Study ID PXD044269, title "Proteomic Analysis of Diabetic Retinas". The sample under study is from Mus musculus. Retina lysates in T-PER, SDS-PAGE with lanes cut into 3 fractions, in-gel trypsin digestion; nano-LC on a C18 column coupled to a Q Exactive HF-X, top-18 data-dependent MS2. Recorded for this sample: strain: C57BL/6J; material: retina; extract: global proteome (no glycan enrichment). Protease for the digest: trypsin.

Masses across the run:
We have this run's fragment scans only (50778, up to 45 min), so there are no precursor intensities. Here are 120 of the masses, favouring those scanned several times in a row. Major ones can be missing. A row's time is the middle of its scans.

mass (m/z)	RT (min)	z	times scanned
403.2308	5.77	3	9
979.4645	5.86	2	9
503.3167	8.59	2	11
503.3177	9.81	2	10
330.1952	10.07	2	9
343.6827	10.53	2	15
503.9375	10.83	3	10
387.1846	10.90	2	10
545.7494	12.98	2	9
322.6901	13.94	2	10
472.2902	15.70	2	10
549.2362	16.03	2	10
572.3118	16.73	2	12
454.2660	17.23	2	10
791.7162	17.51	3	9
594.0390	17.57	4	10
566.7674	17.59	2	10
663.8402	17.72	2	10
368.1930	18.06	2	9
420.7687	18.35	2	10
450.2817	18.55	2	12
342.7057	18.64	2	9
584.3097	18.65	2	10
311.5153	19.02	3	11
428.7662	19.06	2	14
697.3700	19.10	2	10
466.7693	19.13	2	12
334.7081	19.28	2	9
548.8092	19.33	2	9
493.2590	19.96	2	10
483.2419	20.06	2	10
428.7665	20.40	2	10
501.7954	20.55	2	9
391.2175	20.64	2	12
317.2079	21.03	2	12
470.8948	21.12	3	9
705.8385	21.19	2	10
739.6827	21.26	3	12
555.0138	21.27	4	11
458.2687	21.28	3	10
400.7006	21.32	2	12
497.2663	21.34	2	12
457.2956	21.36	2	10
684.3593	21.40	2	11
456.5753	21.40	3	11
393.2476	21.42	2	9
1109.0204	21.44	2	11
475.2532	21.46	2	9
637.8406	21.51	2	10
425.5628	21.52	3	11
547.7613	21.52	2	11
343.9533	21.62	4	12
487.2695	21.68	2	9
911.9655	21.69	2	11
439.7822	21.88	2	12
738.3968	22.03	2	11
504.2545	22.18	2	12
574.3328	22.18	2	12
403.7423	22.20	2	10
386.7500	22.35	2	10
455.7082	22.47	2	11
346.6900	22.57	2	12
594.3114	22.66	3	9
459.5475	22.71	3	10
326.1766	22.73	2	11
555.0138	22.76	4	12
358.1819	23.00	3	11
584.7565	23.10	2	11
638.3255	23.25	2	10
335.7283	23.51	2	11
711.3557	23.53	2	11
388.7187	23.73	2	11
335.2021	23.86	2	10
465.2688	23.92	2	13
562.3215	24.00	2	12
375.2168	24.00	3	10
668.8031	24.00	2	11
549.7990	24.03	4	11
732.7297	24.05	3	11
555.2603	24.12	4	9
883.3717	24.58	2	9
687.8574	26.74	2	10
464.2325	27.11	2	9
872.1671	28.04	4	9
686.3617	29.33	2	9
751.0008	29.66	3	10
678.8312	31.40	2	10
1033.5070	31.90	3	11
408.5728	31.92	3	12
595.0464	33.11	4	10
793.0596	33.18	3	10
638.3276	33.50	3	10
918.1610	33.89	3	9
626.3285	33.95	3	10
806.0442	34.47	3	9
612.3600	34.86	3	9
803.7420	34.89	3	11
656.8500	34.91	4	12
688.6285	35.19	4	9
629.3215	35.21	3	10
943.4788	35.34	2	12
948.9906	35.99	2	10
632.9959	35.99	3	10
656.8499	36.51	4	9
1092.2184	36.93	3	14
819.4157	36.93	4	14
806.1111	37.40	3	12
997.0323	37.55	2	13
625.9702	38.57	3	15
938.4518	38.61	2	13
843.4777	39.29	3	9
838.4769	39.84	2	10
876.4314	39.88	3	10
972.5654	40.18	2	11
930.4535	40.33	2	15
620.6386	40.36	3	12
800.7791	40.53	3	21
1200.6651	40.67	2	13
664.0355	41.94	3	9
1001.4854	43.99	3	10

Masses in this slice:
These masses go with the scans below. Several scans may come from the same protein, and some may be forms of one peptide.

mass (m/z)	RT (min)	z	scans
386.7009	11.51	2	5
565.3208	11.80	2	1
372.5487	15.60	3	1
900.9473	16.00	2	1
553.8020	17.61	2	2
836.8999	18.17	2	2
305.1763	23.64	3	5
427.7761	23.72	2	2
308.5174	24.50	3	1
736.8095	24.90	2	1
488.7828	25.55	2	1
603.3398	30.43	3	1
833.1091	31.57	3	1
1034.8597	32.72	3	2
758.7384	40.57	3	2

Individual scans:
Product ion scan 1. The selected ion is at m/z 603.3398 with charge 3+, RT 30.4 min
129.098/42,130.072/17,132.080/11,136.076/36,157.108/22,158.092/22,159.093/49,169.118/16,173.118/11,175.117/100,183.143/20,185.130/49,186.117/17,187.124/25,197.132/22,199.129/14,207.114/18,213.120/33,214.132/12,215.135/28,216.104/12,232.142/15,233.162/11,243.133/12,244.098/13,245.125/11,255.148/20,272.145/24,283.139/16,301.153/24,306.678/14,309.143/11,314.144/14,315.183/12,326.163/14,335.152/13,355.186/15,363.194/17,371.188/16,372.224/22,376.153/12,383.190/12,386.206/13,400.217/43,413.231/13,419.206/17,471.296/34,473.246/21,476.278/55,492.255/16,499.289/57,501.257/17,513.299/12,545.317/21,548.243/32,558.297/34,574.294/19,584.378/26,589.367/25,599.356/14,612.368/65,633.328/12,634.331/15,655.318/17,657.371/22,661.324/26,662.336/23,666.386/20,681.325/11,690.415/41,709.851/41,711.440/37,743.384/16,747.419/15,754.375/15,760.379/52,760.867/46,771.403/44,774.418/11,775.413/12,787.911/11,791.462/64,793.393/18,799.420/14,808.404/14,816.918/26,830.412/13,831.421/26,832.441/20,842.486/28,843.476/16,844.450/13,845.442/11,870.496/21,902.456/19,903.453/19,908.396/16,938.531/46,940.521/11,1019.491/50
Best hit: RKGTDVNVFTTILTSR [0.99]
Fragment ions: 175.117 y1 +R; 363.194 y3 +TS; 476.278 y4 +L; 589.367 y5 +I; 690.415 y6 +T; 791.462 y7 +T; 938.531 y8 +F; 558.297 b5; 657.371 b6 +V; 771.403 b7 +N; 386.206 b7(2+); 870.496 b8 +V; 157.108 y1-H2O; 158.092 y1-NH3; 245.125 y2-NH3; 754.375 b7-NH3; 842.486 a8

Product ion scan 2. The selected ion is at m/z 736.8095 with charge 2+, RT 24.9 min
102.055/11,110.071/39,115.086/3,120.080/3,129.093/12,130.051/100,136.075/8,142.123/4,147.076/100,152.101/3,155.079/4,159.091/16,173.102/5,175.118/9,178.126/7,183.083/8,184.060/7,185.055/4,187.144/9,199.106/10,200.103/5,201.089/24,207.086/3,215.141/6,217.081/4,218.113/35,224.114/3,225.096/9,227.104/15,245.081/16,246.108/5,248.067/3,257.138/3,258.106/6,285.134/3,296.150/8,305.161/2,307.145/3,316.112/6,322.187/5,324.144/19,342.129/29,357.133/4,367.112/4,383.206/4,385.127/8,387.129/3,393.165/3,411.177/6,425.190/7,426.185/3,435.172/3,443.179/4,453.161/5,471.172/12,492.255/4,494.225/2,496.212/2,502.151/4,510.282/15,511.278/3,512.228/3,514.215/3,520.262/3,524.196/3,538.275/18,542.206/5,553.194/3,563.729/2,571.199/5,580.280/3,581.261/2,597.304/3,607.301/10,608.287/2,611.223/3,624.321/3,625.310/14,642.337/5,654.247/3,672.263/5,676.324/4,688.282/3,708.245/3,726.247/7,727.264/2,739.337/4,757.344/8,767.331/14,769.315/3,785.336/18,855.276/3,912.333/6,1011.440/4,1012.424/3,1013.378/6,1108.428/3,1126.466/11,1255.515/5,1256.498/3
Best hit: LTWHSC(+57.02)PEDEAQ [0.99]
Fragment ions: 147.076 y1 +Q; 218.113 y2 +A; 688.282 y6; 215.141 b2 +LT; 538.275 b4 +WH; 625.310 b5 +S; 785.336 b6 +C(+57.02); 1011.440 b8 +PE; 1126.466 b9 +D; 563.729 b9(2+); 1255.515 b10 +E; 130.051 y1-NH3; 200.103 y2-H2O; 201.089 y2-NH3; 383.206 b3-H2O; 520.262 b4-H2O; 607.301 b5-H2O; 767.331 b6-H2O; 187.144 a2; 510.282 a4; 757.344 a6; 207.086 internal-HS-H2O; 225.096 internal-HS; 227.104 internal-PE; 296.150 internal-WH-CO; 316.112 internal-DEA; 324.144 internal-WH; 342.129 internal-PED; 385.127 internal-HSC(+57.02); 393.165 internal-WHS-H2O; 411.177 internal-WHS; 425.190 internal-TWH; 471.172 internal-PEDE; 512.228 internal-TWHS; 542.206 internal-PEDEA; 102.055 immonium E; 110.071 immonium H; 159.091 immonium W

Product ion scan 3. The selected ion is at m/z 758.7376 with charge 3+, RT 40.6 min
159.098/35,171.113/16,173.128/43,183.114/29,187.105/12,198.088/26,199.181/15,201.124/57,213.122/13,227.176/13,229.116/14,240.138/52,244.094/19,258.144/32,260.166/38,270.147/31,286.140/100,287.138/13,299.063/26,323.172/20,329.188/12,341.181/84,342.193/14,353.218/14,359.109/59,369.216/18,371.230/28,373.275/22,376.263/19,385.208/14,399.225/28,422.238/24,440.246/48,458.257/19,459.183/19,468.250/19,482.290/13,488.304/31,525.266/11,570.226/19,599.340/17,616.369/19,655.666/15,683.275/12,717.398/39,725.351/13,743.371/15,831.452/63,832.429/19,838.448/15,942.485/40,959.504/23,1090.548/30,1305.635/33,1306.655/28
Best hit: ASVTVLGDILGSAMQNTQDLLK [0.90]
Fragment ions: 373.275 y3 +LLK; 488.304 y4 +D; 616.369 y5 +Q; 831.452 y7 +NT; 959.504 y8 +Q; 1090.548 y9 +M; 1305.635 y12 +GSA; 258.144 b3 +ASV; 458.257 b5 +TV; 599.340 y5-NH3; 942.485 y8-NH3; 341.181 b4-H2O; 440.246 b5-H2O; 286.140 internal-LGD; 385.208 internal-VLGD; 459.183 internal-NTQD

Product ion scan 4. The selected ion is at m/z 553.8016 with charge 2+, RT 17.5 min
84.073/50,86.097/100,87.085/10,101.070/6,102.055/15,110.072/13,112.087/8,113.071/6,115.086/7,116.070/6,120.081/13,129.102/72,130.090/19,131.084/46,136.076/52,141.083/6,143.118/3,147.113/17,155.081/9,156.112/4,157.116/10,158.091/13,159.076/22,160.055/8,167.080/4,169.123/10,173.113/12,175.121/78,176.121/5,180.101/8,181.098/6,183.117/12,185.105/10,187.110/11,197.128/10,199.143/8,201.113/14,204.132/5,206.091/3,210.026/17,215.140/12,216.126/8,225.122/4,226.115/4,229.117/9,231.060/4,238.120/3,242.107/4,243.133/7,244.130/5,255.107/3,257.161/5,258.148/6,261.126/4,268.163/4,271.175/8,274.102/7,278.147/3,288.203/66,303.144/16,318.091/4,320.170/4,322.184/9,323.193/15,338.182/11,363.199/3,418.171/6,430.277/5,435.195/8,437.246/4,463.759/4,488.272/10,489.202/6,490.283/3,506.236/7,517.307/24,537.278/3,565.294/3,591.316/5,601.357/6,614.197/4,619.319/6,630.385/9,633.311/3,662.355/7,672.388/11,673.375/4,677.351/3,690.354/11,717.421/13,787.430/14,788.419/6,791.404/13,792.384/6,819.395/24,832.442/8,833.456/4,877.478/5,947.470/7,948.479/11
Best hit: YRDAIAEIR [0.99]
Fragment ions: 175.121 y1 +R; 288.203 y2 +I; 601.357 y5 +IAE; 787.430 y7 +DA; 320.170 b2 +YR; 435.195 b3 +D; 506.236 b4 +A; 619.319 b5 +I; 690.354 b6 +A; 819.395 b7 +E; 158.091 y1-NH3; 271.175 y2-NH3; 463.759 y8-NH3(2+); 303.144 b2-NH3; 418.171 b3-NH3; 489.202 b4-NH3; 791.404 a7; 86.097 immonium L/I; 102.055 immonium E; 112.087 immonium R-NH3; 136.076 immonium Y

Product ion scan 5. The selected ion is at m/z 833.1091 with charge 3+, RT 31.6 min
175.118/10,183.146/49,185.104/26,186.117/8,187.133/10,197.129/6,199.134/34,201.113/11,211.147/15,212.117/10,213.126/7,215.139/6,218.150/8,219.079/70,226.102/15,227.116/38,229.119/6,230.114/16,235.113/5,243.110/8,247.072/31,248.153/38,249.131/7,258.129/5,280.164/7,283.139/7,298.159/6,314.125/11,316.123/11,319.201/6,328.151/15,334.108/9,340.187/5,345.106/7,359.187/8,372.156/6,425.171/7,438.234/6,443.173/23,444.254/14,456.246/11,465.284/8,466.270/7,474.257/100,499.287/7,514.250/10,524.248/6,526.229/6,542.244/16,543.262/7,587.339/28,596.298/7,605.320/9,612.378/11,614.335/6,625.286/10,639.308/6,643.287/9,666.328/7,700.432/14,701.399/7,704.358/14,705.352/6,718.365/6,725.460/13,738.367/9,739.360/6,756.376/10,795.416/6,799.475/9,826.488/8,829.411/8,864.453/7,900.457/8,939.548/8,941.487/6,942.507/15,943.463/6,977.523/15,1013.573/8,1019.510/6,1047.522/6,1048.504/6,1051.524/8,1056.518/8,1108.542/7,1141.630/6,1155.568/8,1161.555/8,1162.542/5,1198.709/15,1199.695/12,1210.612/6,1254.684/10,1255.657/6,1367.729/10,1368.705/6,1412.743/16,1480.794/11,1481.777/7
Best hit: DMSPLPESEVTLGKDVVILPETK [0.90]
Fragment ions: 474.257 y4; 587.339 y5 +L; 700.432 y6 +I; 1013.573 y9 +DVV; 1198.709 y11 +GK; 977.523 y18(2+); 247.072 b2 +DM; 334.108 b3 +S; 359.187 y3-H2O; 456.246 y4-H2O; 229.119 y4-NH3(2+); 526.229 b5-H2O; 219.079 a2; 328.151 internal-PET; 340.187 internal-LPE; 542.244 internal-PESEV

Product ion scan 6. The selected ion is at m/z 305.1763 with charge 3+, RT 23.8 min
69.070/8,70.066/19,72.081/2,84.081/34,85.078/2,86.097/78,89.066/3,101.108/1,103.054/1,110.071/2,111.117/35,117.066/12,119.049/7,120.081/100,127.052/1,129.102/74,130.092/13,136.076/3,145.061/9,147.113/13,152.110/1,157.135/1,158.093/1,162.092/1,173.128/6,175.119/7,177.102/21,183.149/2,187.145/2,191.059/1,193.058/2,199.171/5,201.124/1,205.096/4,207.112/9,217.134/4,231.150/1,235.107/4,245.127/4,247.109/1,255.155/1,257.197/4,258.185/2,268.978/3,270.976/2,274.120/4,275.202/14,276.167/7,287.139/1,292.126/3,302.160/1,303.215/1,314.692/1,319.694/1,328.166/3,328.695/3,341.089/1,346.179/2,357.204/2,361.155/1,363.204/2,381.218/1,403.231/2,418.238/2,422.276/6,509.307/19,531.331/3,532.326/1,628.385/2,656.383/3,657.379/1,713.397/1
Best hit: LSGFSFKK [0.99]
Fragment ions: 147.113 y1 +K; 422.276 y3 +FK; 509.307 y4 +S; 255.155 y4(2+); 656.383 y5 +F; 328.695 y5(2+); 713.397 y6 +G; 357.204 y6(2+); 201.124 b2 +LS; 129.102 y1-H2O; 257.197 y2-H2O; 258.185 y2-NH3; 173.128 a2; 363.204 internal-SFK; 84.081 immonium K-NH3; 86.097 immonium L/I; 101.108 immonium K; 120.081 immonium F

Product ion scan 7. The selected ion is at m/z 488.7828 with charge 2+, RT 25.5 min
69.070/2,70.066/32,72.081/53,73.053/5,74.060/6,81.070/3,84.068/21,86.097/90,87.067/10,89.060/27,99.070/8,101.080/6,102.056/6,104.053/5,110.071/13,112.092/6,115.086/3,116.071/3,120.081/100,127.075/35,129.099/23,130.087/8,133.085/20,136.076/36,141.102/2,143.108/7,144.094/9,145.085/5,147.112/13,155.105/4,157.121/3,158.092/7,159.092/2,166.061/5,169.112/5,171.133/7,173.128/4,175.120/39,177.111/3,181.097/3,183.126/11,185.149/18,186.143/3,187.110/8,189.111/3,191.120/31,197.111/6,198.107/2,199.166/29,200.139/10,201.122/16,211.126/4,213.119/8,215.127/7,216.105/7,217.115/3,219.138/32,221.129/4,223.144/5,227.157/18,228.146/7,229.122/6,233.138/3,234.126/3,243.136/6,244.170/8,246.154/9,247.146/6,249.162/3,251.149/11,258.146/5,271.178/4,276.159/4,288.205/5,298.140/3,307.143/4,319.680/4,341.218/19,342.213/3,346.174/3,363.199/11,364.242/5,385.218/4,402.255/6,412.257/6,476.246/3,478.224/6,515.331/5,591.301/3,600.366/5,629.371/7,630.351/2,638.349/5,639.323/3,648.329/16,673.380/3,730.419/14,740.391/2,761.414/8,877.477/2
Best hit: VFTNLNIR [0.99]
Fragment ions: 175.120 y1 +R; 288.205 y2 +I; 515.331 y4 +LN; 629.371 y5 +N; 730.419 y6 +T; 877.477 y7 +F; 247.146 b2 +VF; 158.092 y1-NH3; 271.178 y2-NH3; 385.218 y3-NH3; 341.218 internal-LNI; 72.081 immonium V; 74.060 immonium T; 86.097 immonium L/I; 120.081 immonium F

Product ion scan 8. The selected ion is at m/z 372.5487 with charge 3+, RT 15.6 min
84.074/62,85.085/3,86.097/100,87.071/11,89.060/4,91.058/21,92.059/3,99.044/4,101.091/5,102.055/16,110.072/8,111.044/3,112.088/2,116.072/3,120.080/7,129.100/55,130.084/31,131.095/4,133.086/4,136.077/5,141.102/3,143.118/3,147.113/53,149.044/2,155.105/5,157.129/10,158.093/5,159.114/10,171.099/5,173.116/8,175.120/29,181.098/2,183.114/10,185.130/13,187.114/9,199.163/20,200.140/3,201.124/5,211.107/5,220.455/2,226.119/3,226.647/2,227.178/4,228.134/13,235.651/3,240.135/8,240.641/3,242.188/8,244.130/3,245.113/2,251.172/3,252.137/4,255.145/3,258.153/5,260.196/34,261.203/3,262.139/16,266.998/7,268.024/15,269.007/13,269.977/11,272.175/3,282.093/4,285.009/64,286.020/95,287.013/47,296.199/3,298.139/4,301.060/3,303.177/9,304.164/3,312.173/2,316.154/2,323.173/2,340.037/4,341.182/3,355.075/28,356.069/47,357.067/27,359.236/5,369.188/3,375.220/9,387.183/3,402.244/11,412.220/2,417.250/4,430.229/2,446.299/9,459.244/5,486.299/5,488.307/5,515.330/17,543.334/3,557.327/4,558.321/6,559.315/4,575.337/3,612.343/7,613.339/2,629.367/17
Best hit: LATTVSAPDLK [0.90]
Fragment ions: 147.113 y1 +K; 260.196 y2 +L; 375.220 y3 +D; 185.130 b2 +LA; 486.299 b5 +TTV; 130.084 y1-NH3; 242.188 y2-H2O; 612.343 y6-H2O; 558.321 p(2+); 86.097 immonium L/I

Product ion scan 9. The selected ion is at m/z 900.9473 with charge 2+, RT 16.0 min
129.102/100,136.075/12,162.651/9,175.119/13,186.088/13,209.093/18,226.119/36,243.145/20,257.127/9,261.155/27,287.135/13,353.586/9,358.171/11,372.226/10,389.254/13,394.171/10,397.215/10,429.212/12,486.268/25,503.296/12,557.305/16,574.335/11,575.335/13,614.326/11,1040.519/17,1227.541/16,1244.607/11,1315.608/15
Best hit: KTGQAAGFSYTDANKNK [0.99]
Fragment ions: 261.155 y2 +NK; 389.254 y3 +K; 503.296 y4 +N; 574.335 y5 +A; 1040.519 y9; 1244.607 y11 +GF; 1315.608 y12 +A; 486.268 b5; 557.305 b6 +A; 614.326 b7 +G; 1227.541 b12; 129.102 y1-H2O; 243.145 y2-H2O; 372.226 y3-NH3; 397.215 b4-H2O; 186.088 internal-GQ; 257.127 internal-GQA; 287.135 internal-TGQ; 358.171 internal-TGQA; 429.212 internal-DANK; 136.075 immonium Y

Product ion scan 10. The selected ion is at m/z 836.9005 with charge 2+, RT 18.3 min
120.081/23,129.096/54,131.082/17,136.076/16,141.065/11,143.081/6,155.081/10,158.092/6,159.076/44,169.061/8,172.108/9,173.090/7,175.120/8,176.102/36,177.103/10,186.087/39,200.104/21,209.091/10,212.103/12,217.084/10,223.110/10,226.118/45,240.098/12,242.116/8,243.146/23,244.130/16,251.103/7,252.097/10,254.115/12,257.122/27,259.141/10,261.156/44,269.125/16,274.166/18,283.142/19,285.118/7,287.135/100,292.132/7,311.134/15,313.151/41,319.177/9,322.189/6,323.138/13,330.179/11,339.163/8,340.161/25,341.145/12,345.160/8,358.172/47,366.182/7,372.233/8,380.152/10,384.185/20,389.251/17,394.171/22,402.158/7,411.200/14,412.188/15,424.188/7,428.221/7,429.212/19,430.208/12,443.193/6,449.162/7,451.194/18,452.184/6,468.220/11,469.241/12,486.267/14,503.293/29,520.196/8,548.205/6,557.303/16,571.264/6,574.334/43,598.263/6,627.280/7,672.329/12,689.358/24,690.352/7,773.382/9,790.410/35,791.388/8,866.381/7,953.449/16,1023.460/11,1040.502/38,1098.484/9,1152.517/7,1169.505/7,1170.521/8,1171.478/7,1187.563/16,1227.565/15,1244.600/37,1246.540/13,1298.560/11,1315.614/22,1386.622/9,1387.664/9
Relative to scan 9, this peptide measures about 128.09 Da lighter. Shared peaks include scan 9's y2, y3, y4, y5, y9, y11 and y12. Shifted by that mass: scan 9's b5 to 358.172 (b4 here), b6 to 429.212 (b5 here).
Best hit: TGQAAGFSYTDANKNK [0.99]
Fragment ions: 261.156 y2 +NK; 389.251 y3 +K; 503.293 y4 +N; 574.334 y5 +A; 689.358 y6 +D; 790.410 y7 +T; 1040.502 y9 +SY; 1187.563 y10 +F; 1244.600 y11 +G; 1315.614 y12 +A; 159.076 b2 +TG; 287.135 b3 +Q; 358.172 b4 +A; 429.212 b5 +A; 1170.521 b12; 243.146 y2-H2O; 244.130 y2-NH3; 486.267 y4-NH3; 557.303 y5-NH3; 672.329 y6-NH3; 773.382 y7-NH3; 1023.460 y9-NH3; 1227.565 y11-NH3; 141.065 b2-H2O; 269.125 b3-H2O; 340.161 b4-H2O; 341.145 b4-NH3; 411.200 b5-H2O; 412.188 b5-NH3; 468.220 b6-H2O; 866.381 b9-NH3; 1152.517 b12-H2O; 131.082 a2; 259.141 a3; 330.179 a4; 143.081 internal-AA; 158.092 internal-GQ-CO; 172.108 internal-QA-CO; 186.087 internal-GQ; 200.104 internal-QA; 217.084 internal-TD; 223.110 internal-SY-CO; 251.103 internal-SY; 292.132 internal-GFS; 120.081 immonium F; 136.076 immonium Y

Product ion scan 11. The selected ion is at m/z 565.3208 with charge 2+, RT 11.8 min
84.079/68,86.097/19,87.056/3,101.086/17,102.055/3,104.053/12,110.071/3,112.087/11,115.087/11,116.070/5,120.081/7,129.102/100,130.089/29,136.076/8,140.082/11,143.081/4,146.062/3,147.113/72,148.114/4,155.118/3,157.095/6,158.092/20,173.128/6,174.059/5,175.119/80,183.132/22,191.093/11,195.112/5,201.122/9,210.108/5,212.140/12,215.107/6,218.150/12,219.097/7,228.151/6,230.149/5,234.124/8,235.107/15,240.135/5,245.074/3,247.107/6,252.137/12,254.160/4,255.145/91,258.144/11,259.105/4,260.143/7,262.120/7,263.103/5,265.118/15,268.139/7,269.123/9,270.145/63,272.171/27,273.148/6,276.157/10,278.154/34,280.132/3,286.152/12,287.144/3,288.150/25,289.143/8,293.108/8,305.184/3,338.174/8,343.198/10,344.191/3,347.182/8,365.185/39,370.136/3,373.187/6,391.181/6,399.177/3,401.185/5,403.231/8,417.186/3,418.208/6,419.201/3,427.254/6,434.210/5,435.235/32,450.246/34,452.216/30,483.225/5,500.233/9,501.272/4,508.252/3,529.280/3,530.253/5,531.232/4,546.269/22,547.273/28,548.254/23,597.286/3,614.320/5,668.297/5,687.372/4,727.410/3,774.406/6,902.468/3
Best hit: KVQSGNINAAK [0.90]
Fragment ions: 147.113 y1 +K; 218.150 y2 +A; 403.231 y4 +NA; 687.372 y7 +GNI; 344.191 y7(2+); 774.406 y8 +S; 902.468 y9 +Q; 501.272 y10(2+) +V; 614.320 b6; 727.410 b7 +I; 129.102 y1-H2O; 201.122 y2-NH3; 86.097 immonium L/I; 87.056 immonium N; 148.114 y1 13C

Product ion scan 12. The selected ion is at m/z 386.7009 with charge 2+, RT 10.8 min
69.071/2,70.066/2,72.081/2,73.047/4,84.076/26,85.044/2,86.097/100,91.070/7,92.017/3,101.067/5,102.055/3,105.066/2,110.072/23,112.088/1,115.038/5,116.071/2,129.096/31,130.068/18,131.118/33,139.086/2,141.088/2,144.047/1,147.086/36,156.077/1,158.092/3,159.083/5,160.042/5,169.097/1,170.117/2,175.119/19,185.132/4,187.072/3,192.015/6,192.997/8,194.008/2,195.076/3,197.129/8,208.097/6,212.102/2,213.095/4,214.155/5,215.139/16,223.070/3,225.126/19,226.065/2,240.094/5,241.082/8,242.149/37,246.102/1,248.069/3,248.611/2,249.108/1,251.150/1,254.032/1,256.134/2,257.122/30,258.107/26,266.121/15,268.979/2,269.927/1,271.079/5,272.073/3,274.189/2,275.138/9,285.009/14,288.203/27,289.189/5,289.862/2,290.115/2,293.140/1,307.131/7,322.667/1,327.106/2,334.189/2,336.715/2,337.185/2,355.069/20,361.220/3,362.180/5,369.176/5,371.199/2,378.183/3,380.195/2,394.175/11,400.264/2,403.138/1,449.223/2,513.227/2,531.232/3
Best hit: none found

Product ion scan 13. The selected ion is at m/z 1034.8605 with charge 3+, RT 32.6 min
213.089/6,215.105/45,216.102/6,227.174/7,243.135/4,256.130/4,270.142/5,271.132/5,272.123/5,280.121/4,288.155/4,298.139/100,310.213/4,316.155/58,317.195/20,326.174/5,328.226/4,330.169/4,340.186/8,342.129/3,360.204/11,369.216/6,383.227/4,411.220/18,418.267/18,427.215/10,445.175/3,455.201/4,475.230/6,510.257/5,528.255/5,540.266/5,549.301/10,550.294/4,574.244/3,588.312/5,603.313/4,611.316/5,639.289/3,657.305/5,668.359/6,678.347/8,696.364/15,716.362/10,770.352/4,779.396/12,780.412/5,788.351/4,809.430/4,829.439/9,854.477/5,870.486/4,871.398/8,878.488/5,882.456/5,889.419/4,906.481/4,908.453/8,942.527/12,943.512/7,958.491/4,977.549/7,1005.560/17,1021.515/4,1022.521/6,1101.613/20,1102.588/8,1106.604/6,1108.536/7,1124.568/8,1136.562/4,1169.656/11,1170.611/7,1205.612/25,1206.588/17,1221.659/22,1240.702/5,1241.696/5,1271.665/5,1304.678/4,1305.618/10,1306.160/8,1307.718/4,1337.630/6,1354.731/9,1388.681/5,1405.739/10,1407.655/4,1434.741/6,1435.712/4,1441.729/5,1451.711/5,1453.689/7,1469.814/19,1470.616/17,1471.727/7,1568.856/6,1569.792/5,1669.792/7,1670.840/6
Best hit: DVTLPLEAERPLVTDM(+15.99)TPSLETEMTLGK [0.90]
Fragment ions: 418.267 y4; 549.301 y5 +M; 678.347 y6 +E; 779.396 y7 +T; 908.453 y8 +E; 1021.515 y9 +L; 1108.536 y10 +S; 1205.612 y11 +P; 603.313 y11(2+); 1453.689 y13 +M(+15.99)T; 1669.792 y15 +TD; 215.105 b2 +DV; 316.155 b3 +T; 1221.659 b11; 611.316 b11(2+); 1435.712 y26-H2O(2+); 298.139 b3-H2O; 411.220 b4-H2O; 1106.604 b10-H2O; 1441.729 b26-NH3(2+); 288.155 a3; 243.135 internal-LE; 310.213 internal-PLV; 330.169 internal-SLE; 340.186 internal-PLE; 540.266 internal-PLEAE; 696.364 internal-PLEAER; 1022.521 y9 13C

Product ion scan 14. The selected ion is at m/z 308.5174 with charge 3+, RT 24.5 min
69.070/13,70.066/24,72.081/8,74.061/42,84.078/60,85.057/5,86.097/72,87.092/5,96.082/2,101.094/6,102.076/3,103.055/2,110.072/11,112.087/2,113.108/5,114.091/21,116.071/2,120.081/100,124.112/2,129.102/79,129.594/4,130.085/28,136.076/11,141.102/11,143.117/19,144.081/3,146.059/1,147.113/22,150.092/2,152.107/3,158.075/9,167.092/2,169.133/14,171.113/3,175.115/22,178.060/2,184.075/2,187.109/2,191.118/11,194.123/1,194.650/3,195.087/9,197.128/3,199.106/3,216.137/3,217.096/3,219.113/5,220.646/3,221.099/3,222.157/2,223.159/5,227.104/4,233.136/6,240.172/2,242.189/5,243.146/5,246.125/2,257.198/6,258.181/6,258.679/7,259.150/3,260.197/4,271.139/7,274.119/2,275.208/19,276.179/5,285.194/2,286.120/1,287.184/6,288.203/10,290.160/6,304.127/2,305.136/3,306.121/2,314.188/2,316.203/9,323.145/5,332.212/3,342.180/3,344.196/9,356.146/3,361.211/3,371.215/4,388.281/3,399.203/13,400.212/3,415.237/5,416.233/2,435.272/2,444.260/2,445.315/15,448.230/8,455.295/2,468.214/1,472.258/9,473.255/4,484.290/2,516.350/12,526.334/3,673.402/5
Best hit: M(+15.99)IFAGIKK [0.99]
Fragment ions: 147.113 y1 +K; 74.061 y1(2+); 275.208 y2 +K; 194.650 y3(2+) +I; 445.315 y4 +G; 223.159 y4(2+); 516.350 y5 +A; 258.679 y5(2+); 332.212 y6(2+) +F; 129.102 y1-H2O; 130.085 y1-NH3; 257.198 y2-H2O; 258.181 y2-NH3; 129.594 y2-NH3(2+); 197.128 b2-CH4SO; 344.196 b3-CH4SO; 415.237 b4-CH4SO; 472.258 b5-CH4SO; 287.184 p-CH4SO(3+); 86.097 immonium L/I; 120.081 immonium F

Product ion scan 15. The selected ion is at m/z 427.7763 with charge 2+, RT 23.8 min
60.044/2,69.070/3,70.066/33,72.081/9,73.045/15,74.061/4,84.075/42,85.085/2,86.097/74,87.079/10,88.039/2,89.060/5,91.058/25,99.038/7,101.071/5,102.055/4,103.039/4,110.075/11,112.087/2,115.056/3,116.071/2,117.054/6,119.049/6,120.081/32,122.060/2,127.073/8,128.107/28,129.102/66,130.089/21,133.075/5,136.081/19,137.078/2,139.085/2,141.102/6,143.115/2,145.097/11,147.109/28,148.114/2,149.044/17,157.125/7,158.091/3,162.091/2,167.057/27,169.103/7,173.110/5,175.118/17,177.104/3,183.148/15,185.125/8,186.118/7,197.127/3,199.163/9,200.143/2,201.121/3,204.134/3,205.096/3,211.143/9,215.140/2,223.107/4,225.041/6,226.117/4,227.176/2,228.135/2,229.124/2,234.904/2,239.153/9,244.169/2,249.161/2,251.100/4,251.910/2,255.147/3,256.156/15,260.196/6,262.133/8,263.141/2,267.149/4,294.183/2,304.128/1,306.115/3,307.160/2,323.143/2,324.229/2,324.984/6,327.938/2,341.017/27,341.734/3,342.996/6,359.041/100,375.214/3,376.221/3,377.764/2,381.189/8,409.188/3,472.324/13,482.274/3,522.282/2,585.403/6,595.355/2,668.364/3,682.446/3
Best hit: no peptide assigned

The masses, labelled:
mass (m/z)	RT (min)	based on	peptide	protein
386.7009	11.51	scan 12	unknown	-
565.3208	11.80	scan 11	KVQSGNINAAK	Cct3
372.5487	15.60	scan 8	LATTVSAPDLK	Map4
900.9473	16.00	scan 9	KTGQAAGFSYTDANKNK	Cycs
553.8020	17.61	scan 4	YRDAIAEIR	Stag2 (or a close relative)
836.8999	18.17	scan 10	TGQAAGFSYTDANKNK	Cycs
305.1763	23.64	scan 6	LSGFSFKK	Marcks
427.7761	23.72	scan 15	unknown	-
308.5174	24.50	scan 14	M(+15.99)IFAGIKK	Cycs (or a close relative)
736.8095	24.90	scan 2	LTWHSC(+57.02)PEDEAQ	Cbx3
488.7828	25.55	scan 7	VFTNLNIR	A2m
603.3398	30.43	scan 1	RKGTDVNVFTTILTSR	Anxa1
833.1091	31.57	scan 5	DMSPLPESEVTLGKDVVILPETK	Map4
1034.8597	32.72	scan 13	DVTLPLEAERPLVTDM(+15.99)TPSLETEMTLGK	Map4
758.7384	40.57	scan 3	ASVTVLGDILGSAMQNTQDLLK	A2m

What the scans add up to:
- Scans 3 and 7: 2 peptides of Alpha-2-macroglobulin-P (A2m, Q6GQT1). These scans cover residues 685-692 and 946-967 of its 1474 residues.
- Scans 5, 8 and 13: 3 peptides of Microtubule-associated protein 4 (Map4, P27546). These scans cover residues 431-458, 473-495 and 896-906 of its 1125 residues.
- Scans 9, 10 and 14: 3 peptides of Cytochrome c, somatic (Cycs, P62897). These scans cover residues 40-56 and 81-88 of its 105 residues. 1 of the peptides could also come from a close relative.